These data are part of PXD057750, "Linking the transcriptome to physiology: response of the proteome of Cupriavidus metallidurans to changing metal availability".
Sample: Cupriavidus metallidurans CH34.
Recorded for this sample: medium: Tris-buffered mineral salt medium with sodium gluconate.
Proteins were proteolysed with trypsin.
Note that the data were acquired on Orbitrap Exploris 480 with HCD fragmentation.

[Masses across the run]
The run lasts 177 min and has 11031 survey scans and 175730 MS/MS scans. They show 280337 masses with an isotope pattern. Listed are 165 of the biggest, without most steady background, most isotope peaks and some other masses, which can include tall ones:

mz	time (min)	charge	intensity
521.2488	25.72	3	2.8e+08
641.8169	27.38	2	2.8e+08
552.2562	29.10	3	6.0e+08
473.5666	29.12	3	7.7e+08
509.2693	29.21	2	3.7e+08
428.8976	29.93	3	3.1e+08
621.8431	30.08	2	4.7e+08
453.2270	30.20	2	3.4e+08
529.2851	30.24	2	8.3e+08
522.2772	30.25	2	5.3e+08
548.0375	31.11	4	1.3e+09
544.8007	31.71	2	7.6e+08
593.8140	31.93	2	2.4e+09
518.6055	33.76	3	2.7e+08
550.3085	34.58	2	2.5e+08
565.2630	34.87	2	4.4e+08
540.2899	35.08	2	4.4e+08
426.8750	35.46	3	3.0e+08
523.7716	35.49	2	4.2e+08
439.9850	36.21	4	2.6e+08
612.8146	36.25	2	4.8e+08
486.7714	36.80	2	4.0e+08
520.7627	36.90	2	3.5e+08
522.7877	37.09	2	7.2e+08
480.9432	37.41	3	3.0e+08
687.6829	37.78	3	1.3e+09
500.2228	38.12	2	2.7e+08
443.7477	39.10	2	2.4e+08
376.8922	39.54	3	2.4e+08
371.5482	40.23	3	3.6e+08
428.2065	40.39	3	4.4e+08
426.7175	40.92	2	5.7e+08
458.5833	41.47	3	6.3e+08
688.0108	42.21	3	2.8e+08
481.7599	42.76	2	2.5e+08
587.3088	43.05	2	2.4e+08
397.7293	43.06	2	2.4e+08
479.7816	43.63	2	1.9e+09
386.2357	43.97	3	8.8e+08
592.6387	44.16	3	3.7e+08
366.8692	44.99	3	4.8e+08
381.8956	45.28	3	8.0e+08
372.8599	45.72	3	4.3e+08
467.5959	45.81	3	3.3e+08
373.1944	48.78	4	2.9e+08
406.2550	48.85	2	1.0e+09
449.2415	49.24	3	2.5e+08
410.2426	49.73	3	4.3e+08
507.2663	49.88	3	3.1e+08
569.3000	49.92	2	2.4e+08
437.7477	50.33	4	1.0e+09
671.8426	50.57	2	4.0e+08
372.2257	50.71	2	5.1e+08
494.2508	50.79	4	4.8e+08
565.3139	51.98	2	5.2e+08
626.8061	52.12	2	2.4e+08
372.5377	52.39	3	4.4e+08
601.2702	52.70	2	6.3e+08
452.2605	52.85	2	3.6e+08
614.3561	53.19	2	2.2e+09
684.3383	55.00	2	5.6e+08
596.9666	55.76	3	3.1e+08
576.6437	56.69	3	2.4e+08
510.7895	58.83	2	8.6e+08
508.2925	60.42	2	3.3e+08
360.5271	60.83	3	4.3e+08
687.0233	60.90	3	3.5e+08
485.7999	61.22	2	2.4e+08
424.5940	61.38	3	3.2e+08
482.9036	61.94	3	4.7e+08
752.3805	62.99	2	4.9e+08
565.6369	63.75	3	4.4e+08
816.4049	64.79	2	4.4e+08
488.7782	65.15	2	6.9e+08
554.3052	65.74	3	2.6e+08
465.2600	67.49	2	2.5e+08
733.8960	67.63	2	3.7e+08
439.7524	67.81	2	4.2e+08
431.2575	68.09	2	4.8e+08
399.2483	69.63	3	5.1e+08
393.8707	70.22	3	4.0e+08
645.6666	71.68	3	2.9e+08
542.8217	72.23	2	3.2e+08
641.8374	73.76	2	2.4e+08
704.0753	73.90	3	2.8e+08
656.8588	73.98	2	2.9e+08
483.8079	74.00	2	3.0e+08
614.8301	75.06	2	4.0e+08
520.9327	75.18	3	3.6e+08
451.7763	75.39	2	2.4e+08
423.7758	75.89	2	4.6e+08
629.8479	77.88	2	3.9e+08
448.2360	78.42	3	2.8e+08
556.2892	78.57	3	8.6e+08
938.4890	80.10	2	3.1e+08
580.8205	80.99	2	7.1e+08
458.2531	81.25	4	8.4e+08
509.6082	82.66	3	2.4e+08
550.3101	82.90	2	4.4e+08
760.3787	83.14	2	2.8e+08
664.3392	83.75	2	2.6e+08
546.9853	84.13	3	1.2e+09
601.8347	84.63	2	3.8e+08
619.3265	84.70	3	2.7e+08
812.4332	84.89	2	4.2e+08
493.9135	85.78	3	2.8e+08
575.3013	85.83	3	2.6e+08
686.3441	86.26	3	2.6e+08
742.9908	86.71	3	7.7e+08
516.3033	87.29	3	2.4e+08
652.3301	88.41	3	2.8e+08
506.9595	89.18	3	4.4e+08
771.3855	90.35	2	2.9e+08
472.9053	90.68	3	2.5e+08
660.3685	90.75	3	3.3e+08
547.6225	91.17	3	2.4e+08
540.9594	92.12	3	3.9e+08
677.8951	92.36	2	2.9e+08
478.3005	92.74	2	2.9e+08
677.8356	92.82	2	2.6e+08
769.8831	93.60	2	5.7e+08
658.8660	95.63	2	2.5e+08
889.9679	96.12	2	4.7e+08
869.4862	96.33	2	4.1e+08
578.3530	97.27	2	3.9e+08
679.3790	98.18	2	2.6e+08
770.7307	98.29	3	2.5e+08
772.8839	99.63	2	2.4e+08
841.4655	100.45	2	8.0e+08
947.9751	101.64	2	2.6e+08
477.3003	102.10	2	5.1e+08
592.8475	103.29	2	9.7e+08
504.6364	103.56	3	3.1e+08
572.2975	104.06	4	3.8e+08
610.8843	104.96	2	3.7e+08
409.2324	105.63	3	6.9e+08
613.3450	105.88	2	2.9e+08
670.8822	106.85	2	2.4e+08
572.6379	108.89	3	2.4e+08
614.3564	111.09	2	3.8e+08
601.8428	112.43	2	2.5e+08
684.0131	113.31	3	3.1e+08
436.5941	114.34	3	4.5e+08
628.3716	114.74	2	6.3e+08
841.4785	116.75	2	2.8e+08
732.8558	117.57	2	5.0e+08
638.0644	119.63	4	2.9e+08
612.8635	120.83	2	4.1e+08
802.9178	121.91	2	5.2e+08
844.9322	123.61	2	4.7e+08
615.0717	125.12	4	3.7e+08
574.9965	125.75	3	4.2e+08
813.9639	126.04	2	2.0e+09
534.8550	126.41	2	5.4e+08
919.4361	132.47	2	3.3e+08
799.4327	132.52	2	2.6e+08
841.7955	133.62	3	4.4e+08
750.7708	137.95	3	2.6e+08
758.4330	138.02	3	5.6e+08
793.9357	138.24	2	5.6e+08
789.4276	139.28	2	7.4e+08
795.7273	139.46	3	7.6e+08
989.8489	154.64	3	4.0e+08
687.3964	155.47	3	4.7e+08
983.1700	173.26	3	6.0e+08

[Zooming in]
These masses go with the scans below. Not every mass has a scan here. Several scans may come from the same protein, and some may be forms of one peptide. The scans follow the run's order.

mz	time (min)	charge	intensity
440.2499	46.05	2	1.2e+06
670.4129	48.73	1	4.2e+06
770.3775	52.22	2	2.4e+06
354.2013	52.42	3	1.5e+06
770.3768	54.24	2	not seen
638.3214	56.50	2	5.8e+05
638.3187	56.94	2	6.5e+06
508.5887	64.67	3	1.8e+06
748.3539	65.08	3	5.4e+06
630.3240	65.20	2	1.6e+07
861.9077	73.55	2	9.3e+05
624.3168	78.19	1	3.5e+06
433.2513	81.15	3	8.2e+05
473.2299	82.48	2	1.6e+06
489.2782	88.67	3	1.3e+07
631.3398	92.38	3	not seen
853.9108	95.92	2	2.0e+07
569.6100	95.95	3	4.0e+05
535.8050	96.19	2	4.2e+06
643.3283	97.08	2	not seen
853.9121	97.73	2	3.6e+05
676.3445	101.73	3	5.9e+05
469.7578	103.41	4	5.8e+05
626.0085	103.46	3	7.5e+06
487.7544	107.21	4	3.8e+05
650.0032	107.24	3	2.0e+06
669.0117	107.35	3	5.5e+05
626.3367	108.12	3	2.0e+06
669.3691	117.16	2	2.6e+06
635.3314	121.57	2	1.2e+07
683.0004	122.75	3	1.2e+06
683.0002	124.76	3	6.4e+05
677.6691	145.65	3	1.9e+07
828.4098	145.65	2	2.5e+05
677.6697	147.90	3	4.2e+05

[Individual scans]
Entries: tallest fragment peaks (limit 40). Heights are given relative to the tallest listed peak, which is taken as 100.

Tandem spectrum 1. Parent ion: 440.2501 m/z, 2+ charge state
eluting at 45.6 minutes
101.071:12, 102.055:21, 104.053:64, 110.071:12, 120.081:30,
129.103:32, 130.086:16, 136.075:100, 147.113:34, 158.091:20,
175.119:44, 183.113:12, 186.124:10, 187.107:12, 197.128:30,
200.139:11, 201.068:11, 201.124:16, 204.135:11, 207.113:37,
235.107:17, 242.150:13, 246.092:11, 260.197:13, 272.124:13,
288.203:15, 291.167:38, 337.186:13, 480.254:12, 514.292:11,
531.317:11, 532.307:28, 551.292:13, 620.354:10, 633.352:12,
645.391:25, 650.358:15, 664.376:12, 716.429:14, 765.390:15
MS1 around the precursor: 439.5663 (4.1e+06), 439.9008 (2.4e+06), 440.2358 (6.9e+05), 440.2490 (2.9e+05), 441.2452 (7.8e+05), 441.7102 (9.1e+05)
Peptide: YAIGALGSK
Match confidence: 0.98
Protein: Beta-lactamase family protein (Rmet_5786, Q1LB31)
Peak annotations: 147.113 [y1], 291.167 [y3], 532.307 [y6], 645.391 [y7], 716.429 [y8], 235.107 [b2], 129.103 [y1-H2O], 130.086 [y1-NH3], 514.292 [y6-H2O], 207.113 [a2], 242.150 [internal AIG], 136.075 [imm. Y]

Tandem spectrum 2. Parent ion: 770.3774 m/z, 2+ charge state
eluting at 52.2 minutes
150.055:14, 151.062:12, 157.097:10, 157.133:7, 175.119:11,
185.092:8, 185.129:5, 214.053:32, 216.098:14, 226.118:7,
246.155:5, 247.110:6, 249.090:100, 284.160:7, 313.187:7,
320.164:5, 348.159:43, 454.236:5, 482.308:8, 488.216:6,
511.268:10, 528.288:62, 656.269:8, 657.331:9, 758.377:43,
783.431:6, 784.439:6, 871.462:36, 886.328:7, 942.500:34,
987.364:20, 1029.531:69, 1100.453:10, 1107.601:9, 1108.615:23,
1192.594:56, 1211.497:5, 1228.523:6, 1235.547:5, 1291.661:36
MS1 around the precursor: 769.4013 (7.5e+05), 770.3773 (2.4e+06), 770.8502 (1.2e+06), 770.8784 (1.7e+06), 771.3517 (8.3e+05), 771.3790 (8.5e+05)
Peptide: TM(+15.99)VYSAITEPGAGAR
Match confidence: 0.99
Protein: Beta-lactamase family protein (Rmet_5786, Q1LB31)
Peak annotations: 175.119 [y1], 246.155 [y2], 528.288 [y6], 657.331 [y7], 758.377 [y8], 871.462 [y9], 942.500 [y10], 1029.531 [y11], 1192.594 [y12], 1291.661 [y13], 249.090 [b2], 348.159 [b3], 185.092 [b2-CH4SO], 284.160 [b3-CH4SO], 320.164 [a3], 157.133 [internal AI-CO], 185.129 [internal AI], 226.118 [internal PGA], 247.110 [internal M(+15.99)V]

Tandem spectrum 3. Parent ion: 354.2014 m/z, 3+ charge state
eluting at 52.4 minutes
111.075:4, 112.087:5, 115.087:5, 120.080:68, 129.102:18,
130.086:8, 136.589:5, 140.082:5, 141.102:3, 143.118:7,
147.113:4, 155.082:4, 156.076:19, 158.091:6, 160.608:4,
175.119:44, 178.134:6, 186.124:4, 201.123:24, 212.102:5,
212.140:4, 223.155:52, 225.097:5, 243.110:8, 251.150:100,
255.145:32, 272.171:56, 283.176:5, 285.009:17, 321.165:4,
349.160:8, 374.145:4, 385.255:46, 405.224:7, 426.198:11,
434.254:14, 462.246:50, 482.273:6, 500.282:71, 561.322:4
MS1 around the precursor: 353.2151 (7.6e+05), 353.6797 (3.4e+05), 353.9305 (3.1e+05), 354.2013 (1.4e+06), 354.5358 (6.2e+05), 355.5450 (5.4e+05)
Peptide: HLPGGVDLPR
Match confidence: 0.99
Protein: Beta-lactamase family protein (Rmet_5786, Q1LB31)
Peak annotations: 175.119 [y1], 272.171 [y2], 136.589 [y2^2+], 385.255 [y3], 500.282 [y4], 251.150 [b2], 405.224 [b4], 462.246 [b5], 158.091 [y1-NH3], 255.145 [y2-NH3], 482.273 [y4-H2O], 223.155 [a2], 434.254 [a5], 155.082 [internal PG], 212.102 [internal PGG], 426.198 [internal PGGVD], 112.087 [imm. R-NH3]

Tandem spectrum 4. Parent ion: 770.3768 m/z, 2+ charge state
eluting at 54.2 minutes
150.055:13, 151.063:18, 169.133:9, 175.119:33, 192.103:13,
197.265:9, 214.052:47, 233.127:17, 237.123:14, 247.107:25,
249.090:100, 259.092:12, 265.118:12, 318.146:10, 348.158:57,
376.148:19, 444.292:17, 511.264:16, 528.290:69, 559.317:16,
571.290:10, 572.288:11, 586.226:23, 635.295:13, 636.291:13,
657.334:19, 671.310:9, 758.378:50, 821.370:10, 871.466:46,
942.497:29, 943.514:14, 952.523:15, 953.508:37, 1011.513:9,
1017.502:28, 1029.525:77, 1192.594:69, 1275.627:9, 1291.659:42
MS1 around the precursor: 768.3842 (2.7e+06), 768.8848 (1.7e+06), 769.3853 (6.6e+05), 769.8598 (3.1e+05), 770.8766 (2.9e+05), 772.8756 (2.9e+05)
The same precursor as scan 2, but 2 min later. Shared peaks include scan 2's y6, y7, y8, y9, y10, y11, y12 and y13.
Peptide: TM(+15.99)VYSAITEPGAGAR
Match confidence: 0.99
Protein: Beta-lactamase family protein (Rmet_5786, Q1LB31)
Peak annotations: 175.119 [y1], 528.290 [y6], 657.334 [y7], 758.378 [y8], 871.466 [y9], 942.497 [y10], 1029.525 [y11], 1192.594 [y12], 1291.659 [y13], 249.090 [b2], 348.158 [b3], 511.264 [y6-NH3], 1011.513 [y11-H2O]

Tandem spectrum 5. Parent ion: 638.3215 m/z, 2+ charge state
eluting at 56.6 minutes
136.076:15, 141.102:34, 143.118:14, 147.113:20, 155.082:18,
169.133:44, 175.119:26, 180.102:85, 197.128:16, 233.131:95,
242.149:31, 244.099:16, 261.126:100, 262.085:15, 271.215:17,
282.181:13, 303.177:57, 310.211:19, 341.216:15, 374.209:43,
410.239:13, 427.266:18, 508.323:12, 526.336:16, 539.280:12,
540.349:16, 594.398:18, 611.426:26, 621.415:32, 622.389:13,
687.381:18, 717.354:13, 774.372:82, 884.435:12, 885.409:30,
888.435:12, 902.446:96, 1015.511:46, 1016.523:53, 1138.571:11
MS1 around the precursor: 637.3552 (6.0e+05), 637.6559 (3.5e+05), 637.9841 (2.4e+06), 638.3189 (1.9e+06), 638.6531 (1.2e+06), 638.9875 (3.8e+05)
Peptide: M(+15.99)LLQGGELDGAR
Match confidence: 0.99
Protein: Beta-lactamase family protein (Rmet_5786, Q1LB31)
Peak annotations: 175.119 [y1], 303.177 [y3], 717.354 [y7], 774.372 [y8], 902.446 [y9], 1015.511 [y10], 261.126 [b2], 374.209 [b3], 884.435 [y9-H2O], 885.409 [y9-NH3], 197.128 [b2-CH4SO], 310.211 [b3-CH4SO], 233.131 [a2], 242.149 [internal LQ], 1016.523 [y10 iso1]

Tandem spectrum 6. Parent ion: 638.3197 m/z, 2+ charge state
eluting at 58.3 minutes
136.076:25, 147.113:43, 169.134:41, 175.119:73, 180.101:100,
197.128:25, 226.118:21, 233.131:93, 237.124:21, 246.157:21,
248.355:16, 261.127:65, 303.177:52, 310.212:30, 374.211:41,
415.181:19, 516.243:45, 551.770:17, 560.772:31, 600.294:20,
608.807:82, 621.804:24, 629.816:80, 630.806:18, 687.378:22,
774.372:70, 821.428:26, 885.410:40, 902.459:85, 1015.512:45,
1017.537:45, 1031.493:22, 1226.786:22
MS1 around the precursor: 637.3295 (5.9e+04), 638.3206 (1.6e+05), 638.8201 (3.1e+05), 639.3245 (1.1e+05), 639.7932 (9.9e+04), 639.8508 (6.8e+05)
Same precursor as scan 5, but 2 min later. Recurring here: that scan's b2, b3, y1, y3, y8 and y10.
Peptide: M(+15.99)LLQGGELDGAR
Match confidence: 0.99
Protein: Beta-lactamase family protein (Rmet_5786, Q1LB31)
Peak annotations: 175.119 [y1], 246.157 [y2], 303.177 [y3], 774.372 [y8], 1015.512 [y10], 261.127 [b2], 374.211 [b3], 885.410 [y9-NH3], 197.128 [b2-CH4SO], 310.212 [b3-CH4SO], 233.131 [a2], 415.181 [internal GELD]

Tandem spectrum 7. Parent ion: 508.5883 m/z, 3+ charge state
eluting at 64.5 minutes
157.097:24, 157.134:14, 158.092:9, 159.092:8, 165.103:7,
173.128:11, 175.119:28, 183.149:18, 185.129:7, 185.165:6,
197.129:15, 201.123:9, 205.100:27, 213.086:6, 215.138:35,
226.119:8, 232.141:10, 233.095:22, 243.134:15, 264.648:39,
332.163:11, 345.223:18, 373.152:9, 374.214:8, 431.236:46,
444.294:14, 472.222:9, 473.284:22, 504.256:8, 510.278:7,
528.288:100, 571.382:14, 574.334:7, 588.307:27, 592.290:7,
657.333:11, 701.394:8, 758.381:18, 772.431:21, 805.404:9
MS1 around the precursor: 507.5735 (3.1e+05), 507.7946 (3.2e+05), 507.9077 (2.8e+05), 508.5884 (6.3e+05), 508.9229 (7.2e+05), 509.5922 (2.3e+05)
Against scan 4, the neutral mass is about 16.00 Da lighter. The peaks in common include scan 4's y1, y6, y7 and y8. Moved by the same mass: scan 4's b2 to 233.095, b3 to 332.163.
Peptide: TMVYSAITEPGAGAR
Match confidence: 0.99
Protein: Beta-lactamase family protein (Rmet_5786, Q1LB31)
Peak annotations: 175.119 [y1], 374.214 [y4], 431.236 [y5], 528.288 [y6], 264.648 [y6^2+], 657.333 [y7], 758.381 [y8], 233.095 [b2], 332.163 [b3], 158.092 [y1-NH3], 205.100 [a2], 157.134 [internal AI-CO], 185.129 [internal AI], 197.129 [internal IT-H2O], 215.138 [internal IT], 226.119 [internal PGA]

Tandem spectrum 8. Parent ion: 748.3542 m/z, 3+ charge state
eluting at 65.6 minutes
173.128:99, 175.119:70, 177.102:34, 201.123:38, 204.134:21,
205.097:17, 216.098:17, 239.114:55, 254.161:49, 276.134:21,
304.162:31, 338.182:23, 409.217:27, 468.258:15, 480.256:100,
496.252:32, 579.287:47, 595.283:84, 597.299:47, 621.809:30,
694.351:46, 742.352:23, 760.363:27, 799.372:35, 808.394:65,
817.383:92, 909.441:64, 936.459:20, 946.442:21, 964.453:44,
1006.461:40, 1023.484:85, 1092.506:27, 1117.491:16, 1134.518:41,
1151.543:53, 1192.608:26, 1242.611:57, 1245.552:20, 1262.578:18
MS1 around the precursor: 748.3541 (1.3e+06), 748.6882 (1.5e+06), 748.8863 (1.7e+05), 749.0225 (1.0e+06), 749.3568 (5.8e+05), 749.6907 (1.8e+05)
Peptide: HTSGLTYGFQQNTNVDAAYR
Match confidence: 0.99
Protein: Beta-lactamase family protein (Rmet_5786, Q1LB31)
Peak annotations: 175.119 [y1], 338.182 [y2], 409.217 [y3], 480.256 [y4], 595.283 [y5], 694.351 [y6], 808.394 [y7], 909.441 [y8], 1023.484 [y9], 1151.543 [y10], 742.352 [y13^2+], 239.114 [b2], 496.252 [b5], 597.299 [b6], 760.363 [b7], 817.383 [b8], 964.453 [b9], 1092.506 [b10], 1006.461 [y9-NH3], 1134.518 [y10-NH3], 1262.578 [y11-NH3], 579.287 [b6-H2O], 799.372 [b8-H2O], 946.442 [b9-H2O], 468.258 [a5], 936.459 [a9], 177.102 [internal GF-CO], 205.097 [internal GF], 216.098 [internal NT], 276.134 [internal FQ]

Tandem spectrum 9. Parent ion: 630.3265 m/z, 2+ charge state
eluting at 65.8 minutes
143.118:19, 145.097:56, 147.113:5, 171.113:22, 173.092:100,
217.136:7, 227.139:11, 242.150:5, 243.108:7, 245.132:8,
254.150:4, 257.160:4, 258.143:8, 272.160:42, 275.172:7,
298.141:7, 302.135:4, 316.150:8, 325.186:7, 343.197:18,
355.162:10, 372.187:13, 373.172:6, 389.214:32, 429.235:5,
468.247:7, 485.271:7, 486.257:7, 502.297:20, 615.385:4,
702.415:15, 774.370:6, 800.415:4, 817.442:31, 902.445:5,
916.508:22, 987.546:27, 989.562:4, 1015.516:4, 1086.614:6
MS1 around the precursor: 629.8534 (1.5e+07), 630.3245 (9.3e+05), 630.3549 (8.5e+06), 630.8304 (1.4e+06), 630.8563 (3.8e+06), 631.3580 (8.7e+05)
Compared with scan 6, this peptide measures about 15.99 Da lighter. Shared peaks include that scan's y8 and y10. Moved by the same mass: scan 6's b2 to 245.132.
Peptide: MLLQGGELDGAR
Match confidence: 0.90
Protein: Beta-lactamase family protein (Rmet_5786, Q1LB31)
Peak annotations: 774.370 [y8], 902.445 [y9], 1015.516 [y10], 245.132 [b2], 217.136 [a2]
Probably co-isolated: TAVAVDSIINQK, charge 2, m/z 629.85; its peaks: 147.113 [y1], 173.092 [b2], 272.160 [b3], 275.172 [y2], 343.197 [b4], 389.214 [y3], 502.297 [y4], 615.385 [y5], 702.415 [y6], 817.442 [y7], 916.508 [y8], 987.546 [y9], 1086.614 [y10]

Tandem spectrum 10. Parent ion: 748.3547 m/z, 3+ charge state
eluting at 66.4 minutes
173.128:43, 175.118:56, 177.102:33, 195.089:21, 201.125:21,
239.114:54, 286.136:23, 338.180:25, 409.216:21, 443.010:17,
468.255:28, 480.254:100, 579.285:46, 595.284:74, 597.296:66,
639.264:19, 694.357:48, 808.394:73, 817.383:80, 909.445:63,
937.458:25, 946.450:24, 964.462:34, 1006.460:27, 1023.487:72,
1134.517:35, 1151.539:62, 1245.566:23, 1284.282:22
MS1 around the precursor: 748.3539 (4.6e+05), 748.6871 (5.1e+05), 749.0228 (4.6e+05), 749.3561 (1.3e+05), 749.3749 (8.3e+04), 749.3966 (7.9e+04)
Same precursor as scan 8. Recurring here: scan 8's y3, y4, y5, y6, y7, y8, y9 and y10.
Peptide: HTSGLTYGFQQNTNVDAAYR
Match confidence: 0.99
Protein: Beta-lactamase family protein (Rmet_5786, Q1LB31)
Peak annotations: 175.118 [y1], 338.180 [y2], 409.216 [y3], 480.254 [y4], 595.284 [y5], 694.357 [y6], 808.394 [y7], 909.445 [y8], 1023.487 [y9], 1151.539 [y10], 239.114 [b2], 597.296 [b6], 817.383 [b8], 964.462 [b9], 1006.460 [y9-NH3], 1134.517 [y10-NH3], 579.285 [b6-H2O], 946.450 [b9-H2O]

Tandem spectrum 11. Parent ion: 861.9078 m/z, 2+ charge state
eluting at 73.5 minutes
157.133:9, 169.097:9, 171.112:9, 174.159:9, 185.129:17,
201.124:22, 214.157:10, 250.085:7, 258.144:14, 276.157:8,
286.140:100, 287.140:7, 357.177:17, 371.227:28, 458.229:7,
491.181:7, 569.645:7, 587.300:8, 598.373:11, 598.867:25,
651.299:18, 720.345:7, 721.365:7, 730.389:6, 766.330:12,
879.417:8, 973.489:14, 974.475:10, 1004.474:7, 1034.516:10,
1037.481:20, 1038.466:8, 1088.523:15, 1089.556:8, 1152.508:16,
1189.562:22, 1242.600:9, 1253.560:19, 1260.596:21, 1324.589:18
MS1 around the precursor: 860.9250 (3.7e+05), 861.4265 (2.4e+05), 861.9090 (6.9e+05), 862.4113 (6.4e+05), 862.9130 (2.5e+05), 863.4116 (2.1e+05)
Peptide: LGDIATDGTLDDM(+15.99)IEK
Match confidence: 0.99
Protein: Beta-lactamase family protein (Rmet_5786, Q1LB31)
Peak annotations: 276.157 [y2], 651.299 [y5], 766.330 [y6], 879.417 [y7], 1037.481 [y9], 1152.508 [y10], 1253.560 [y11], 1324.589 [y12], 171.112 [b2], 286.140 [b3], 371.227 [y3-H2O], 587.300 [y5-CH4SO], 973.489 [y9-CH4SO], 1189.562 [y11-CH4SO], 1260.596 [y12-CH4SO], 258.144 [a3], 157.133 [internal IA-CO], 185.129 [internal IA], 357.177 [internal GDIA], 491.181 [internal LDDM(+15.99)]

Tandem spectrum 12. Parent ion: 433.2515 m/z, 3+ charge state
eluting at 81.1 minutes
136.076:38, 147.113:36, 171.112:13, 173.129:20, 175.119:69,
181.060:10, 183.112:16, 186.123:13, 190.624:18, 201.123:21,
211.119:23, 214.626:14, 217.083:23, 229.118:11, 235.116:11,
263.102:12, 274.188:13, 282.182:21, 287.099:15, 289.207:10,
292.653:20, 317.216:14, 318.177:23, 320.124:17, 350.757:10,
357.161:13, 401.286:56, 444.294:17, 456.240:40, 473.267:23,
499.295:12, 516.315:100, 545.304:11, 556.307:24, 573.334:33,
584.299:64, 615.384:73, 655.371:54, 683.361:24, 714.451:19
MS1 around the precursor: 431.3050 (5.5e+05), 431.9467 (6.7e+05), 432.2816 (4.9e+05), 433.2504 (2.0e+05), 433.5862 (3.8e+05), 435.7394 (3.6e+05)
Peptide: ARPMQVVDLLR
Match confidence: 0.99
Protein: Beta-lactamase family protein (Rmet_5786, Q1LB31)
Peak annotations: 175.119 [y1], 401.286 [y3], 516.315 [y4], 615.384 [y5], 714.451 [y6], 456.240 [b4], 584.299 [b5], 292.653 [b5^2+], 683.361 [b6], 211.119 [b2-NH3], 556.307 [a5], 655.371 [a6], 201.123 [internal DL-CO], 229.118 [internal DL], 357.161 [internal PMQ]

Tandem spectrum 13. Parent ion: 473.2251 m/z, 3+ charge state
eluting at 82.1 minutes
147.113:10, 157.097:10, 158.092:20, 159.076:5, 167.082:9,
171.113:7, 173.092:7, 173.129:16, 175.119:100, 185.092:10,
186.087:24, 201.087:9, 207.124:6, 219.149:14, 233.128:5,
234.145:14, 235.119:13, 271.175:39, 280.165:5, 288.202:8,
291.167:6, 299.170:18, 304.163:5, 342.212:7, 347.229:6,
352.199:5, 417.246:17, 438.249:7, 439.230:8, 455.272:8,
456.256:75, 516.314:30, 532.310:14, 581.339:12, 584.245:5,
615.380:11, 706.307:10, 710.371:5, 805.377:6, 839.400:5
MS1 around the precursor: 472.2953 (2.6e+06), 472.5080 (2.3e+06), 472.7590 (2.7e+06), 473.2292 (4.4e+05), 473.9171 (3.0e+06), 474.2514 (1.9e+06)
Compared with scan 1, this peptide measures about 538.17 Da heavier. Recurring here: scan 1's y1, y3 and y6.
Peptide: FC(+57.02)AC(+57.02)YAIGALGSK
Match confidence: 0.70
Protein: Beta-lactamase family protein (Rmet_5786, Q1LB31), if the peptide is right
Peak annotations: 147.113 [y1], 234.145 [y2], 291.167 [y3], 532.310 [y6]
Probably co-isolated: ADDKFEVVVLER, charge 3, m/z 473.92; its peaks: 175.119 [y1], 304.163 [y2], 417.246 [y3], 516.314 [y4], 615.380 [y5], 706.307 [b6], 805.377 [b7]

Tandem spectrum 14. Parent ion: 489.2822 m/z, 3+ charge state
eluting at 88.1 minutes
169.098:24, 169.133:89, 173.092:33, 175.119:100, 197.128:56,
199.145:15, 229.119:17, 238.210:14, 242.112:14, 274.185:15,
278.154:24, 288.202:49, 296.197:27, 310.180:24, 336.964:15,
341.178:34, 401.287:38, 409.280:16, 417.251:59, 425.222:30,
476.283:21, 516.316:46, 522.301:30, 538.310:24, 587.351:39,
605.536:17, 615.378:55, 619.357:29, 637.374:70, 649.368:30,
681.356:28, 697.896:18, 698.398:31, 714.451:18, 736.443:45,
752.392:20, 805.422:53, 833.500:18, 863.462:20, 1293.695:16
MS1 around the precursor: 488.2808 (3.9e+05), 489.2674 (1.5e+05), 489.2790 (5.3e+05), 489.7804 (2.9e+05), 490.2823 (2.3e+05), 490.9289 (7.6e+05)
Against scan 12, the neutral mass is about 168.09 Da heavier. The peaks in common include that scan's y1, y3, y4, y5 and y6. Moved by the same mass: that scan's b5 to 752.392 (b7 here).
Peptide: APARPMQVVDLLR
Match confidence: 0.99
Protein: Beta-lactamase family protein (Rmet_5786, Q1LB31)
Peak annotations: 175.119 [y1], 288.202 [y2], 401.287 [y3], 516.316 [y4], 615.378 [y5], 714.451 [y6], 649.368 [y11^2+], 697.896 [y12^2+], 169.098 [b2], 752.392 [b7]

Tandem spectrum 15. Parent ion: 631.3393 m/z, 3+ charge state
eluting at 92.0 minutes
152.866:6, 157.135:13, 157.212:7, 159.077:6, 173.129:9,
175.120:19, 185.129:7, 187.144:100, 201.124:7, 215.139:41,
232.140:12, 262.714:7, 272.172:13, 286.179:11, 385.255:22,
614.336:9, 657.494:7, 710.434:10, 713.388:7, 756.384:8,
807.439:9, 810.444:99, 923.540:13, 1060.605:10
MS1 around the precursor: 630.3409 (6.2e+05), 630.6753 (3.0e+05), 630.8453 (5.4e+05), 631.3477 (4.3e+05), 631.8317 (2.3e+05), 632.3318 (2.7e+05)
Against scan 3, the neutral mass is about 831.41 Da heavier. Recurring here: scan 3's y1, y2 and y3.
Peptide: TLALM(+15.99)TANHLPGGVDLPR
Match confidence: 0.99
Protein: Beta-lactamase family protein (Rmet_5786, Q1LB31)
Peak annotations: 175.120 [y1], 272.172 [y2], 385.255 [y3], 713.388 [y7], 810.444 [y8], 923.540 [y9], 1060.605 [y10], 215.139 [b2], 286.179 [b3], 614.336 [y12-H2O^2+], 187.144 [a2], 157.135 [internal LA-CO], 185.129 [internal LA]

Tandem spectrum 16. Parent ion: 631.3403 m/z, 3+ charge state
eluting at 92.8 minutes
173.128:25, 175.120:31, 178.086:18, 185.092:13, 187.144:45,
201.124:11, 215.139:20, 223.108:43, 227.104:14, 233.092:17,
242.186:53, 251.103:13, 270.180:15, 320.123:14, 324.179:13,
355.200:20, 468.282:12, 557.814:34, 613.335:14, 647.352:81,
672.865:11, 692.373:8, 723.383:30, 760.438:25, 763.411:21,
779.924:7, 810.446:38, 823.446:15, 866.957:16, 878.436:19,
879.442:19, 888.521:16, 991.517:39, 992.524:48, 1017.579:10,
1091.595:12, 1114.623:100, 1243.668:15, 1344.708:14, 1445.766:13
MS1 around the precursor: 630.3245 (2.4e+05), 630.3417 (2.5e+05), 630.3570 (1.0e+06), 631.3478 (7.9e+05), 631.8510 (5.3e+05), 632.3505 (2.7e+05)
Same precursor as scan 15. Recurring here: that scan's b2, y1 and y8.
Peptide: TLALM(+15.99)TANHLPGGVDLPR
Match confidence: 0.60
Protein: Beta-lactamase family protein (Rmet_5786, Q1LB31), if the peptide is right
Peak annotations: 175.120 [y1], 810.446 [y8], 215.139 [b2], 647.352 [b6], 187.144 [a2]

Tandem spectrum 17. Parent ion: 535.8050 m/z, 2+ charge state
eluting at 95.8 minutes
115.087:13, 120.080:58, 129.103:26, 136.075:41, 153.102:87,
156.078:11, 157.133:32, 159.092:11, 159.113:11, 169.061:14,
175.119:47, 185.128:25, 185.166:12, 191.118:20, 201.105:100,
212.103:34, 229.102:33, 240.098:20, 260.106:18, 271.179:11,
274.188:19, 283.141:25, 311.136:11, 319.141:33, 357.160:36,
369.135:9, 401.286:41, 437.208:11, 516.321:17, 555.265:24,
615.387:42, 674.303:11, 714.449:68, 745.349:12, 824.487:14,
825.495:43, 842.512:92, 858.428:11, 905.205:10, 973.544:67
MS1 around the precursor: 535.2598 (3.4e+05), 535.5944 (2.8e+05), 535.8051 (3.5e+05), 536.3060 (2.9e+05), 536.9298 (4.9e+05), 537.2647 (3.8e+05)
Compared with scan 12, this peptide measures about 227.14 Da lighter. Shared peaks include scan 12's y1, y3, y4, y5 and y6. Shifted by that mass: scan 12's b4 to 229.102 (b2 here), b5 to 357.160 (b3 here).
Peptide: PMQVVDLLR
Match confidence: 0.99
Protein: Beta-lactamase family protein (Rmet_5786, Q1LB31)
Peak annotations: 175.119 [y1], 401.286 [y3], 516.321 [y4], 615.387 [y5], 714.449 [y6], 842.512 [y7], 973.544 [y8], 229.102 [b2], 357.160 [b3], 271.179 [y2-NH3], 824.487 [y7-H2O], 825.495 [y7-NH3], 201.105 [a2], 260.106 [internal MQ]

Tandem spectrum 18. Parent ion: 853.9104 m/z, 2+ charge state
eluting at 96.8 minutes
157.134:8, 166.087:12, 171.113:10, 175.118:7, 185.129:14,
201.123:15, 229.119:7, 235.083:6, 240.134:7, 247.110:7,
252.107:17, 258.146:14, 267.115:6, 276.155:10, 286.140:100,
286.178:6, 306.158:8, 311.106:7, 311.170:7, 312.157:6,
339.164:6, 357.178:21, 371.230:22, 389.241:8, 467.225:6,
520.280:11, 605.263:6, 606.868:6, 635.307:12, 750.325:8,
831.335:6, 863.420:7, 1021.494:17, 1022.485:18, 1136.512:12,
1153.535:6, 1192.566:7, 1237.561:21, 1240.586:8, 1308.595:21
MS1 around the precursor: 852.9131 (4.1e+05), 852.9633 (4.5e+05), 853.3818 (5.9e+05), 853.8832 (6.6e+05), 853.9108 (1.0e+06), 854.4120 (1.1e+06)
Against scan 11, this peptide measures about 15.99 Da lighter. Recurring here: that scan's b2, b3 and y2. Shifted by that mass: that scan's y5 to 635.307, y6 to 750.325, y7 to 863.420, y9 to 1021.494, y10 to 1136.512.
Peptide: LGDIATDGTLDDMIEK
Match confidence: 0.99
Protein: Beta-lactamase family protein (Rmet_5786, Q1LB31)
Peak annotations: 276.155 [y2], 389.241 [y3], 520.280 [y4], 635.307 [y5], 750.325 [y6], 863.420 [y7], 1021.494 [y9], 1136.512 [y10], 1237.561 [y11], 1308.595 [y12], 171.113 [b2], 286.140 [b3], 371.230 [y3-H2O], 258.146 [a3], 157.134 [internal IA-CO], 185.129 [internal IA], 201.123 [internal DI-CO], 229.119 [internal DI], 286.178 [internal IAT], 357.178 [internal GDIA]

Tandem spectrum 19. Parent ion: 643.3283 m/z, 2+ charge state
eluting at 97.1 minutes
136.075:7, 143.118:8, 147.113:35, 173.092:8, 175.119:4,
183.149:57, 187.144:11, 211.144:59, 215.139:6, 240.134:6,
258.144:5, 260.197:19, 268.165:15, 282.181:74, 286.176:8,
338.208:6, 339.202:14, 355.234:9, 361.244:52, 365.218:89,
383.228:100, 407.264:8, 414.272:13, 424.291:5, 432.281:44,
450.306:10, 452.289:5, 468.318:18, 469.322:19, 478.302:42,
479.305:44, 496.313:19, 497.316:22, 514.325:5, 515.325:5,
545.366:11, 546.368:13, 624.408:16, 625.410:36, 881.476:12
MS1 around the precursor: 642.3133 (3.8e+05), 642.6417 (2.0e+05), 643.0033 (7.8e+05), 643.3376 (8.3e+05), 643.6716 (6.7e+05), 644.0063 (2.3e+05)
Peptide: ISGM(+15.99)PFETFLK
Match confidence: 0.90
Protein: Beta-lactamase family protein (Rmet_5786, Q1LB31)
Peak annotations: 147.113 [y1], 260.197 [y2], 407.264 [y3], 881.476 [y7], 258.144 [b3], 240.134 [b3-H2O]

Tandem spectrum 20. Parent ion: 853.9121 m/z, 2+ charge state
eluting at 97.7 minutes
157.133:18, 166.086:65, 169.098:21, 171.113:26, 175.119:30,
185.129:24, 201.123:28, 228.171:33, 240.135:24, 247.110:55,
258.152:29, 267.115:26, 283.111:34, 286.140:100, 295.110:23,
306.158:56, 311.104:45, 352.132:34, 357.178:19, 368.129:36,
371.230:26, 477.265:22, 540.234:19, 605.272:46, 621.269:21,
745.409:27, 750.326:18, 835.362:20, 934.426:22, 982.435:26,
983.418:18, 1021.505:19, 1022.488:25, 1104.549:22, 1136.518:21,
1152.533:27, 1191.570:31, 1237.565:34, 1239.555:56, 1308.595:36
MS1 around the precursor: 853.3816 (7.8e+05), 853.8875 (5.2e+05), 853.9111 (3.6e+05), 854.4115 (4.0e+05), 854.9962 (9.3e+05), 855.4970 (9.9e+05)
Same precursor as scan 18. Recurring here: that scan's b2, b3, y6, y9, y10, y11 and y12.
Peptide: LGDIATDGTLDDMIEK
Match confidence: 0.90
Protein: Beta-lactamase family protein (Rmet_5786, Q1LB31)
Peak annotations: 750.326 [y6], 1021.505 [y9], 1136.518 [y10], 1237.565 [y11], 1308.595 [y12], 171.113 [b2], 286.140 [b3], 371.230 [y3-H2O], 357.178 [internal GDIA]
Probably co-isolated: M(+15.99)YGVSGLFTEPSDMR, charge 2, m/z 853.38; its peaks: 175.119 [y1], 306.158 [y2], 311.104 [b2], 368.129 [b3], 605.272 [y5], 835.362 [y7], 982.435 [y8], 1152.533 [y10]

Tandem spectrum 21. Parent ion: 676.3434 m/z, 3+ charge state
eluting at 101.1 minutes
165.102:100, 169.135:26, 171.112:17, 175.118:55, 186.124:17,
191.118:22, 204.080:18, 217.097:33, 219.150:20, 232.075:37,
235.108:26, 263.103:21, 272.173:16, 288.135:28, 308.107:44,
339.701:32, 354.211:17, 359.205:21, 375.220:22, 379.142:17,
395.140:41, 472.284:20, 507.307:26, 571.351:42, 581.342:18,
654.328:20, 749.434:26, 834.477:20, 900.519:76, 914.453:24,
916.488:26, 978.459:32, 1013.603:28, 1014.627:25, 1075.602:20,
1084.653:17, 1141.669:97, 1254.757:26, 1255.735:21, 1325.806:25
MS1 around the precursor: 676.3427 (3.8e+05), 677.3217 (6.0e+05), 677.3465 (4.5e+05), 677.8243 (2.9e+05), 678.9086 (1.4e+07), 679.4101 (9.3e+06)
Peptide: FC(+57.02)AC(+57.02)YAIGALGSK(+57.02)VISPR
Match confidence: 0.70
Protein: Beta-lactamase family protein (Rmet_5786, Q1LB31), if the peptide is right
Peak annotations: 175.118 [y1], 272.173 [y2], 359.205 [y3], 472.284 [y4], 571.351 [y5], 900.519 [y8], 1013.603 [y9], 507.307 [y9^2+], 1084.653 [y10], 1141.669 [y11], 1254.757 [y12], 1325.806 [y13], 308.107 [b2], 379.142 [b3], 171.112 [internal IG], 204.080 [internal C(+57.02)A-CO], 232.075 [internal C(+57.02)A], 235.108 [internal YA], 395.140 [internal AC(+57.02)Y]

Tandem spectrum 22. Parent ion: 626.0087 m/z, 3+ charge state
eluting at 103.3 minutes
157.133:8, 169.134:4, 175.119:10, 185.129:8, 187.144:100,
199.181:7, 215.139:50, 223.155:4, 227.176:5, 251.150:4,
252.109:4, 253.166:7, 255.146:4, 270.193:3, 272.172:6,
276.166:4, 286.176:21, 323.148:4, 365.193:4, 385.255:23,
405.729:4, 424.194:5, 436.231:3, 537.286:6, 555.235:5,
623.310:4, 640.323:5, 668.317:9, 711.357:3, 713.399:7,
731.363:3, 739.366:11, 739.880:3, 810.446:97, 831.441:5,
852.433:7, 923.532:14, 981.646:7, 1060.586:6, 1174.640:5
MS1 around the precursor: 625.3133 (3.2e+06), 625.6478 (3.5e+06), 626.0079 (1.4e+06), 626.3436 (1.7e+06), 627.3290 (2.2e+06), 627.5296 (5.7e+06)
Relative to scan 15, this peptide measures about 15.99 Da lighter. Recurring here: scan 15's b3, y1, y2, y3, y7, y8, y9 and y10.
Peptide: TLALMTANHLPGGVDLPR
Match confidence: 0.99
Protein: Beta-lactamase family protein (Rmet_5786, Q1LB31)
Peak annotations: 175.119 [y1], 272.172 [y2], 385.255 [y3], 713.399 [y7], 810.446 [y8], 405.729 [y8^2+], 923.532 [y9], 1060.586 [y10], 1174.640 [y11], 831.441 [y16^2+], 215.139 [b2], 286.176 [b3], 255.146 [y2-NH3], 187.144 [a2], 157.133 [internal LA-CO], 185.129 [internal LA], 223.155 [internal HL-CO], 251.150 [internal HL], 252.109 [internal NH], 323.148 [internal ANH], 365.193 [internal NHL], 424.194 [internal TANH], 436.231 [internal ANHL]

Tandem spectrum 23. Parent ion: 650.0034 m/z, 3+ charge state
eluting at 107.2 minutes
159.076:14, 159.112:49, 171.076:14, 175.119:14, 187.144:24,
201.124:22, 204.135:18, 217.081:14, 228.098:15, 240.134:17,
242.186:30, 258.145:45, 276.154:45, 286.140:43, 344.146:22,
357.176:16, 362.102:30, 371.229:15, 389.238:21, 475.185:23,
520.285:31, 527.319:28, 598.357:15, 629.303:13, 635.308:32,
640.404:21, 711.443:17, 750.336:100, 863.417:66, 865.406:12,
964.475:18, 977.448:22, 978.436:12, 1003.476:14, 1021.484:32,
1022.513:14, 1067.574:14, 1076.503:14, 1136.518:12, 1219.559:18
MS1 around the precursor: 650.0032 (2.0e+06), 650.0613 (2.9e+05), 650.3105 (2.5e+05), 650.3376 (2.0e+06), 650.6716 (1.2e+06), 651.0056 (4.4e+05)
Relative to scan 20, this peptide measures about 241.18 Da heavier. Recurring here: that scan's y6, y9 and y10. Shifted by that mass: that scan's b3 to 527.319 (b5 here).
Peptide: LKLGDIATDGTLDDMIEK
Match confidence: 0.99
Protein: Beta-lactamase family protein (Rmet_5786, Q1LB31)
Peak annotations: 276.154 [y2], 389.238 [y3], 520.285 [y4], 635.308 [y5], 750.336 [y6], 863.417 [y7], 964.475 [y8], 1021.484 [y9], 1136.518 [y10], 242.186 [b2], 527.319 [b5], 640.404 [b6], 711.443 [b7], 258.145 [y2-H2O], 371.229 [y3-H2O], 1003.476 [y9-H2O], 1219.559 [y11-H2O], 1067.574 [b11-H2O], 159.076 [internal GT], 217.081 [internal TD], 286.140 [internal LGD], 344.146 [internal LDD], 357.176 [internal GDIA], 362.102 [internal DDM], 475.185 [internal LDDM]

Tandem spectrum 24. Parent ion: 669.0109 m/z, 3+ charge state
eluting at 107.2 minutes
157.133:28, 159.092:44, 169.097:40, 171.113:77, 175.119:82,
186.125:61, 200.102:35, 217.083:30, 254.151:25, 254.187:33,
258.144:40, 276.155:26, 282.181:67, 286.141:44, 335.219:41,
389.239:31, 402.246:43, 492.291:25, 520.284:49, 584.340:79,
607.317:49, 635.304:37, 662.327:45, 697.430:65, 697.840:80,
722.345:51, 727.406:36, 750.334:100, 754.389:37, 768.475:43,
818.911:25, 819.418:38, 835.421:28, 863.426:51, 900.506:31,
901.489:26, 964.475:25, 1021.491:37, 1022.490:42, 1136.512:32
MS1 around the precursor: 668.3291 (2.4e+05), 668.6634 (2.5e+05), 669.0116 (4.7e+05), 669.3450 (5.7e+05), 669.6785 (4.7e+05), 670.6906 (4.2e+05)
Compared with scan 23, the neutral mass is about 57.02 Da heavier. Shared peaks include that scan's y3, y4, y5, y6, y7, y8, y9 and y10. Shifted by that mass: scan 23's b5 to 584.340, b6 to 697.430, b7 to 768.475.
Peptide: (+57.02)-LKLGDIATDGTLDDMIEK
Match confidence: 0.55
Lower-ranked matches: LK(+57.02)LGDIATDGTLDDMIEK (0.35)
Protein: Beta-lactamase family protein (Rmet_5786, Q1LB31)
Peak annotations under the best match: 276.155 [y2], 389.239 [y3], 520.284 [y4], 635.304 [y5], 750.334 [y6], 863.426 [y7], 964.475 [y8], 1021.491 [y9], 1136.512 [y10], 171.113 [b1], 584.340 [b5], 697.430 [b6], 768.475 [b7], 258.144 [y2-H2O], 282.181 [b2-NH3], 217.083 [internal TD], 286.141 [internal LGD], 1022.490 [y9 iso1]

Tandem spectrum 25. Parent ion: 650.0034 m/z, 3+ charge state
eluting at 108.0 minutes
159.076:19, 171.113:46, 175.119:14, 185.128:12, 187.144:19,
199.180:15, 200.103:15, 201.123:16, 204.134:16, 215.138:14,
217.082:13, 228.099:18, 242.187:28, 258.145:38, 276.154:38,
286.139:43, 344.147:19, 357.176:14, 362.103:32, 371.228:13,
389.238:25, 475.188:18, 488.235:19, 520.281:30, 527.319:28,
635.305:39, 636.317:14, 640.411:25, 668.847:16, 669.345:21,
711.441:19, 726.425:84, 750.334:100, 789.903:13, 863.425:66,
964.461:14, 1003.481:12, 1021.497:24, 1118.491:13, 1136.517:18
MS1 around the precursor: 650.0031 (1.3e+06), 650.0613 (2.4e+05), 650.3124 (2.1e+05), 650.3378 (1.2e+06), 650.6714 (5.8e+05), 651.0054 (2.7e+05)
Same precursor as scan 23. Recurring here: scan 23's y3, y4, y5, y6, y7, y8, y9 and y10.
Peptide: LKLGDIATDGTLDDMIEK
Match confidence: 0.99
Protein: Beta-lactamase family protein (Rmet_5786, Q1LB31)
Peak annotations: 276.154 [y2], 389.238 [y3], 520.281 [y4], 635.305 [y5], 750.334 [y6], 863.425 [y7], 964.461 [y8], 1021.497 [y9], 1136.517 [y10], 242.187 [b2], 527.319 [b5], 640.411 [b6], 711.441 [b7], 258.145 [y2-H2O], 371.228 [y3-H2O], 1003.481 [y9-H2O], 1118.491 [y10-H2O], 159.076 [internal GT], 171.113 [internal LG], 185.128 [internal IA], 187.144 [internal TL-CO], 215.138 [internal TL], 217.082 [internal TD], 286.139 [internal LGD], 344.147 [internal LDD], 357.176 [internal GDIA], 362.103 [internal DDM], 475.188 [internal LDDM]

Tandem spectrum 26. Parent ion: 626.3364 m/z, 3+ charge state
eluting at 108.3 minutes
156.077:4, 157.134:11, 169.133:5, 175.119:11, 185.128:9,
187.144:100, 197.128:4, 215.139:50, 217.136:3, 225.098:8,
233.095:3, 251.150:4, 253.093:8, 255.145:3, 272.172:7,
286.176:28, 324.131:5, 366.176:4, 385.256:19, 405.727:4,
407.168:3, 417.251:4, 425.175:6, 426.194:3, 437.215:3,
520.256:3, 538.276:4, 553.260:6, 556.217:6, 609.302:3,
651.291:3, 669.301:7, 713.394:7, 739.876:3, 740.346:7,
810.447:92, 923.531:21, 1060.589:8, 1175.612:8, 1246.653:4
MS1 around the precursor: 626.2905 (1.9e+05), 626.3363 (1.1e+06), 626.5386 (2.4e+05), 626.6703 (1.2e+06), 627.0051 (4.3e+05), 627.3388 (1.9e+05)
Against scan 22, this peptide measures about 0.98 Da heavier. Recurring here: scan 22's y1, y2, y3, y7, y8, y8^2+, y9 and y10. Moved by the same mass: that scan's y11 to 1175.612.
Peptide: TLALMTAN(+0.98)HLPGGVDLPR
Match confidence: 0.98
Protein: Beta-lactamase family protein (Rmet_5786, Q1LB31)
Peak annotations: 175.119 [y1], 272.172 [y2], 385.256 [y3], 713.394 [y7], 810.447 [y8], 405.727 [y8^2+], 923.531 [y9], 1060.589 [y10], 1175.612 [y11], 1246.653 [y12], 739.876 [y14^2+], 215.139 [b2], 286.176 [b3], 255.145 [y2-NH3], 197.128 [b2-H2O], 187.144 [a2], 157.134 [internal LA-CO], 185.128 [internal LA], 225.098 [internal N(+0.98)H-CO], 233.095 [internal MT], 251.150 [internal HL], 253.093 [internal N(+0.98)H], 324.131 [internal AN(+0.98)H], 366.176 [internal N(+0.98)HL], 425.175 [internal TAN(+0.98)H], 437.215 [internal AN(+0.98)HL]

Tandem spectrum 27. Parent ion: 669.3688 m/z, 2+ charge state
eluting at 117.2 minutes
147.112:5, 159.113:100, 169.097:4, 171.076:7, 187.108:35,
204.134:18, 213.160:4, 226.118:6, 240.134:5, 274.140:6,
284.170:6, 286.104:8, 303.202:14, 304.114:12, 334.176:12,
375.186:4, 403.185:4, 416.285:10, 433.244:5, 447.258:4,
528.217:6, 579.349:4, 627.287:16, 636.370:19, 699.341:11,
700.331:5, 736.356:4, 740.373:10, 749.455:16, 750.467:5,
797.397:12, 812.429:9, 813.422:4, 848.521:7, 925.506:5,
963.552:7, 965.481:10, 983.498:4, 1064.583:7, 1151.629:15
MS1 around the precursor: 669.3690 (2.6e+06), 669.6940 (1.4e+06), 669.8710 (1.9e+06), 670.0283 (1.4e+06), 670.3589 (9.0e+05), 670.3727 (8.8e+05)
Peptide: SVSTDVLGYLVGK
Match confidence: 0.99
Protein: Beta-lactamase family protein (Rmet_5786, Q1LB31)
Peak annotations: 147.112 [y1], 204.134 [y2], 303.202 [y3], 416.285 [y4], 579.349 [y5], 636.370 [y6], 749.455 [y7], 848.521 [y8], 963.552 [y9], 1151.629 [y11], 187.108 [b2], 274.140 [b3], 375.186 [b4], 169.097 [b2-H2O], 159.113 [a2], 213.160 [internal VL], 286.104 [internal STD-H2O], 304.114 [internal STD], 334.176 [internal LGY], 403.185 [internal VSTD], 433.244 [internal VLGY], 447.258 [internal LGYL]

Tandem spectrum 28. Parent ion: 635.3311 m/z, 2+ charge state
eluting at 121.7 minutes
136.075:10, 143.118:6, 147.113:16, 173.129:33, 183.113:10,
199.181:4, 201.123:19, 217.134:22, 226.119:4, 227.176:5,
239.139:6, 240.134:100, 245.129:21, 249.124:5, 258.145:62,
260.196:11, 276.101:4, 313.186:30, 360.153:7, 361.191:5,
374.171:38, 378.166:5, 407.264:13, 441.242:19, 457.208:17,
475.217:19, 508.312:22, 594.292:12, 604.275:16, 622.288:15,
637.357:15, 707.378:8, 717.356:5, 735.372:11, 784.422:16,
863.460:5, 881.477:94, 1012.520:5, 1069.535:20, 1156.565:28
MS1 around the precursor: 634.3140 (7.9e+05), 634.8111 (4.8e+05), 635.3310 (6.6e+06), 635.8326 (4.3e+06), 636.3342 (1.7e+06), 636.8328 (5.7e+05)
Relative to scan 19, this peptide measures about 15.99 Da lighter. Recurring here: that scan's b3, y1, y2, y3 and y7.
Peptide: ISGMPFETFLK
Match confidence: 0.99
Protein: Beta-lactamase family protein (Rmet_5786, Q1LB31)
Peak annotations: 147.113 [y1], 260.196 [y2], 407.264 [y3], 508.312 [y4], 637.357 [y5], 784.422 [y6], 881.477 [y7], 441.242 [y7^2+], 1012.520 [y8], 1069.535 [y9], 1156.565 [y10], 201.123 [b2], 258.145 [b3], 863.460 [y7-H2O], 183.113 [b2-H2O], 240.134 [b3-H2O], 173.129 [a2], 217.134 [internal PF-CO], 245.129 [internal PF], 249.124 [internal TF], 276.101 [internal SGM], 360.153 [internal FET-H2O], 374.171 [internal PFE], 378.166 [internal FET], 475.217 [internal PFET], 622.288 [internal PFETF], 735.372 [internal PFETFL]

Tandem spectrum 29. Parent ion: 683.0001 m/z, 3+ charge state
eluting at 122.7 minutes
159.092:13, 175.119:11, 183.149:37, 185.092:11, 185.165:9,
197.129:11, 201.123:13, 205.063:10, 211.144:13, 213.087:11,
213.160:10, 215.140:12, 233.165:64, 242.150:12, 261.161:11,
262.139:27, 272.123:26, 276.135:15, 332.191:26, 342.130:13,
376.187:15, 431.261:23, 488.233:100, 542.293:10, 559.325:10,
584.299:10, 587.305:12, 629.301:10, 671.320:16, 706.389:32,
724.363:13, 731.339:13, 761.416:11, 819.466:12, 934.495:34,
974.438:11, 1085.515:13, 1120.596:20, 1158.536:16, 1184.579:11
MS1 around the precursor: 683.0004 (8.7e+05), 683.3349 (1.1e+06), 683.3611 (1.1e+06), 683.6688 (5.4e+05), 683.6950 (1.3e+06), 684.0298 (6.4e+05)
Peptide: IFDPLGM(+15.99)VDTAFHVPEDK
Match confidence: 0.99
Protein: Beta-lactamase family protein (Rmet_5786, Q1LB31)
Peak annotations: 262.139 [y2], 488.233 [y4], 587.305 [y5], 724.363 [y6], 1158.536 [y10], 629.301 [y11^2+], 731.339 [y13^2+], 261.161 [b2], 376.187 [b3], 233.165 [a2], 342.130 [internal PED]
Probably co-isolated: AAELQAGSSLSVDLFQVGQK, charge 3, m/z 683.36; its peaks: 272.123 [b3], 332.191 [y3], 431.261 [y4], 706.389 [y6], 934.495 [y8], 1120.596 [y10]

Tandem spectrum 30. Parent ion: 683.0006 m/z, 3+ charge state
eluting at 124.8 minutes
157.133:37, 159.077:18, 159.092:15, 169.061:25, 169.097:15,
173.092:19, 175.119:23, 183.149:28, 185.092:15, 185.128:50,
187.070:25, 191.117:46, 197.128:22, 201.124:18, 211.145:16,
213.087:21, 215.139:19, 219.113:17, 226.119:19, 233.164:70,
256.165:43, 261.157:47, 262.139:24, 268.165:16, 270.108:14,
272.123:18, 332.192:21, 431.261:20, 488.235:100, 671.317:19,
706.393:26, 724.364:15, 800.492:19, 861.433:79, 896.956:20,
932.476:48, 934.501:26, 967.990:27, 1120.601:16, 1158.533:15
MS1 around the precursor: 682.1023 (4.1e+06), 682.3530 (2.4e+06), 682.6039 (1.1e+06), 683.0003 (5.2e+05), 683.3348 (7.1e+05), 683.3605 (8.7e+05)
The same precursor as scan 29, but 2 min later. Shared peaks include that scan's b2, y2, y4, y6 and y10.
Peptide: IFDPLGM(+15.99)VDTAFHVPEDK
Match confidence: 0.90
Protein: Beta-lactamase family protein (Rmet_5786, Q1LB31)
Peak annotations: 262.139 [y2], 488.235 [y4], 724.364 [y6], 1158.533 [y10], 261.157 [b2], 233.164 [a2], 268.165 [internal PLG]
Probably co-isolated: AAELQAGSSLSVDLFQVGQK, charge 3, m/z 683.36; its peaks: 272.123 [b3], 332.192 [y3], 431.261 [y4], 934.501 [y8], 1120.601 [y10]

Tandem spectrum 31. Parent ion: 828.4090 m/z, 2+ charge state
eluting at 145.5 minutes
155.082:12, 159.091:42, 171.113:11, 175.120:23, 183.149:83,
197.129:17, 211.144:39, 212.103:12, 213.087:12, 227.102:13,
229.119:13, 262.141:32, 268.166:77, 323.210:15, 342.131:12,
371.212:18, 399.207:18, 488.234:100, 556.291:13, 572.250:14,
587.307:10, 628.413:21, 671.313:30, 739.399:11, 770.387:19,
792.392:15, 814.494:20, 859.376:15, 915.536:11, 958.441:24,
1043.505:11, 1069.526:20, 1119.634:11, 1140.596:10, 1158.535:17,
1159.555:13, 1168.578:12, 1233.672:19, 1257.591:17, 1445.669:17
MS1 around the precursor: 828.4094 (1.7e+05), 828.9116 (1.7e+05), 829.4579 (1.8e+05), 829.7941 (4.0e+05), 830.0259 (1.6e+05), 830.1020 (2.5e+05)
Against scan 29, this peptide measures about 391.18 Da lighter. Recurring here: that scan's y2, y4, y5 and y10.
Peptide: PLGMVDTAFHVPEDK
Match confidence: 0.99
Protein: Beta-lactamase family protein (Rmet_5786, Q1LB31)
Peak annotations: 262.141 [y2], 488.234 [y4], 587.307 [y5], 1043.505 [y9], 1158.535 [y10], 1257.591 [y11], 1445.669 [y13], 211.144 [b2], 268.166 [b3], 399.207 [b4], 1069.526 [b10], 1168.578 [b11], 183.149 [a2], 371.212 [a4], 171.113 [internal LG], 197.129 [internal VP], 227.102 [internal PE], 342.131 [internal PED]

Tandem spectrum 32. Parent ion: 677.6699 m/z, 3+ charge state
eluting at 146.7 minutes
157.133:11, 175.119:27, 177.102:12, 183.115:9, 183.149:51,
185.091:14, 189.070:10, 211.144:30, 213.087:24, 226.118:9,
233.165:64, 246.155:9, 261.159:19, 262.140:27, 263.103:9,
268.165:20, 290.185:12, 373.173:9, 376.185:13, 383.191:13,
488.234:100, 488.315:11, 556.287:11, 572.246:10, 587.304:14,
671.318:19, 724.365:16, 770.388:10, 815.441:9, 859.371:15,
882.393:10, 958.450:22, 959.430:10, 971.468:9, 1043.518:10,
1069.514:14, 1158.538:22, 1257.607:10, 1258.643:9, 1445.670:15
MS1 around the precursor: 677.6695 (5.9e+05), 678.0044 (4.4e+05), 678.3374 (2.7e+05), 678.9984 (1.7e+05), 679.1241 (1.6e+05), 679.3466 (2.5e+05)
Compared with scan 29, this peptide measures about 15.99 Da lighter. The peaks in common include scan 29's b2, b3, y2, y4, y5, y6 and y10.
Peptide: IFDPLGMVDTAFHVPEDK
Match confidence: 0.99
Protein: Beta-lactamase family protein (Rmet_5786, Q1LB31)
Peak annotations: 262.140 [y2], 488.234 [y4], 587.304 [y5], 724.365 [y6], 1043.518 [y9], 1158.538 [y10], 1257.607 [y11], 1445.670 [y13], 261.159 [b2], 376.185 [b3], 373.173 [y3-H2O], 233.165 [a2], 183.149 [internal PL-CO], 185.091 [internal DP-CO], 189.070 [internal GM], 211.144 [internal PL], 213.087 [internal DP], 263.103 [internal FD], 268.165 [internal PLG], 383.191 [internal DPLG]

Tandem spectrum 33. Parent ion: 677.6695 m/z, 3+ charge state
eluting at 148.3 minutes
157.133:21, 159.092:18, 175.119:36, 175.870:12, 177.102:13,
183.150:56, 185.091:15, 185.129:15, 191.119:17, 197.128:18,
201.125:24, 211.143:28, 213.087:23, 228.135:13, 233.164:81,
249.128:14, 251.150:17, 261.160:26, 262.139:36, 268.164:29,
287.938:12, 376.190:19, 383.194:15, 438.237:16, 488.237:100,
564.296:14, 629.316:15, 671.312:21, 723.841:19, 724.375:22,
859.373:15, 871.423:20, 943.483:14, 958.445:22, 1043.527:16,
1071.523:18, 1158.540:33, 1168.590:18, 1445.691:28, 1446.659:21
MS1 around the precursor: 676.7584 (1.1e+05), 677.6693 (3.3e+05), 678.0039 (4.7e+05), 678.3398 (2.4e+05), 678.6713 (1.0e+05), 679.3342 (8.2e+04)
The same precursor as scan 32, but 2 min later. The peaks in common include that scan's b2, b3, y2, y4, y6, y9, y10 and y13.
Peptide: IFDPLGMVDTAFHVPEDK
Match confidence: 0.99
Protein: Beta-lactamase family protein (Rmet_5786, Q1LB31)
Peak annotations: 262.139 [y2], 488.237 [y4], 724.375 [y6], 871.423 [y7], 1043.527 [y9], 1158.540 [y10], 629.316 [y11^2+], 1445.691 [y13], 261.160 [b2], 376.190 [b3], 1071.523 [b10-H2O], 233.164 [a2], 183.150 [internal PL-CO], 197.128 [internal VP], 211.143 [internal PL], 213.087 [internal DP], 383.194 [internal DPLG]

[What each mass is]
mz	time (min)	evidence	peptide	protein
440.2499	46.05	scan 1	YAIGALGSK	Beta-lactamase family protein (Q1LB31)
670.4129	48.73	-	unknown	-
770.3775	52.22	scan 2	TM(+15.99)VYSAITEPGAGAR	Beta-lactamase family protein (Q1LB31)
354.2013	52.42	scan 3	HLPGGVDLPR	Beta-lactamase family protein (Q1LB31)
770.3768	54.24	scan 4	TM(+15.99)VYSAITEPGAGAR	Beta-lactamase family protein (Q1LB31)
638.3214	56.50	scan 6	M(+15.99)LLQGGELDGAR	Beta-lactamase family protein (Q1LB31)
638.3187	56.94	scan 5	M(+15.99)LLQGGELDGAR	Beta-lactamase family protein (Q1LB31)
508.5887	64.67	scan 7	TMVYSAITEPGAGAR	Beta-lactamase family protein (Q1LB31)
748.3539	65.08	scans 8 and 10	HTSGLTYGFQQNTNVDAAYR	Beta-lactamase family protein (Q1LB31)
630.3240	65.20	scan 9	MLLQGGELDGAR	Beta-lactamase family protein (Q1LB31)
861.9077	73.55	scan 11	LGDIATDGTLDDM(+15.99)IEK	Beta-lactamase family protein (Q1LB31)
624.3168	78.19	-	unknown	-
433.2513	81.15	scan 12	ARPMQVVDLLR	Beta-lactamase family protein (Q1LB31)
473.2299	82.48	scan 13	FC(+57.02)AC(+57.02)YAIGALGSK (uncertain)	Beta-lactamase family protein (Q1LB31), if the peptide is right
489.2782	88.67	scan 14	APARPMQVVDLLR	Beta-lactamase family protein (Q1LB31)
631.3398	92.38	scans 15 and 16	TLALM(+15.99)TANHLPGGVDLPR	Beta-lactamase family protein (Q1LB31)
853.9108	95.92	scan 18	LGDIATDGTLDDMIEK	Beta-lactamase family protein (Q1LB31)
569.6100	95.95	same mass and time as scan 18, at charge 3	LGDIATDGTLDDMIEK	Beta-lactamase family protein (Q1LB31)
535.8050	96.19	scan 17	PMQVVDLLR	Beta-lactamase family protein (Q1LB31)
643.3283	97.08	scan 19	ISGM(+15.99)PFETFLK	Beta-lactamase family protein (Q1LB31)
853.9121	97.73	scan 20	LGDIATDGTLDDMIEK	Beta-lactamase family protein (Q1LB31)
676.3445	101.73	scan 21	FC(+57.02)AC(+57.02)YAIGALGSK(+57.02)VISPR (uncertain)	Beta-lactamase family protein (Q1LB31), if the peptide is right
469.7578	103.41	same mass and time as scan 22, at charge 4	TLALMTANHLPGGVDLPR	Beta-lactamase family protein (Q1LB31)
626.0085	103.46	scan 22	TLALMTANHLPGGVDLPR	Beta-lactamase family protein (Q1LB31)
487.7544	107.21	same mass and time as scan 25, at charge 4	LKLGDIATDGTLDDMIEK	Beta-lactamase family protein (Q1LB31)
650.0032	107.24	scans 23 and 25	LKLGDIATDGTLDDMIEK	Beta-lactamase family protein (Q1LB31)
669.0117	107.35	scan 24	(+57.02)-LKLGDIATDGTLDDMIEK (site uncertain)	Beta-lactamase family protein (Q1LB31)
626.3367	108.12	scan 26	TLALMTAN(+0.98)HLPGGVDLPR	Beta-lactamase family protein (Q1LB31)
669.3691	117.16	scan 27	SVSTDVLGYLVGK	Beta-lactamase family protein (Q1LB31)
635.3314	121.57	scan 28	ISGMPFETFLK	Beta-lactamase family protein (Q1LB31)
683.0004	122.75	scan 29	IFDPLGM(+15.99)VDTAFHVPEDK	Beta-lactamase family protein (Q1LB31)
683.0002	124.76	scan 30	IFDPLGM(+15.99)VDTAFHVPEDK	Beta-lactamase family protein (Q1LB31)
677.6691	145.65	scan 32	IFDPLGMVDTAFHVPEDK	Beta-lactamase family protein (Q1LB31)
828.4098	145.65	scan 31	PLGMVDTAFHVPEDK	Beta-lactamase family protein (Q1LB31)
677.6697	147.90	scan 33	IFDPLGMVDTAFHVPEDK	Beta-lactamase family protein (Q1LB31)

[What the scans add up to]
- Scans 1, 2, 3, 4, 5, 6, 7, 8, 9, 10, 11, 12, 14, 15, 17, 18, 19, 20, 22, 23, 24, 25, 26, 27, 28, 29, 30, 31, 32 and 33: 15 peptides of Beta-lactamase family protein (Rmet_5786, Q1LB31). These scans cover residues 123-155, 157-174, 191-214, 217-234, 242-250, 294-305, 311-328 and 406-420 of its 420 residues. Scans 13, 16 and 21 may belong here too.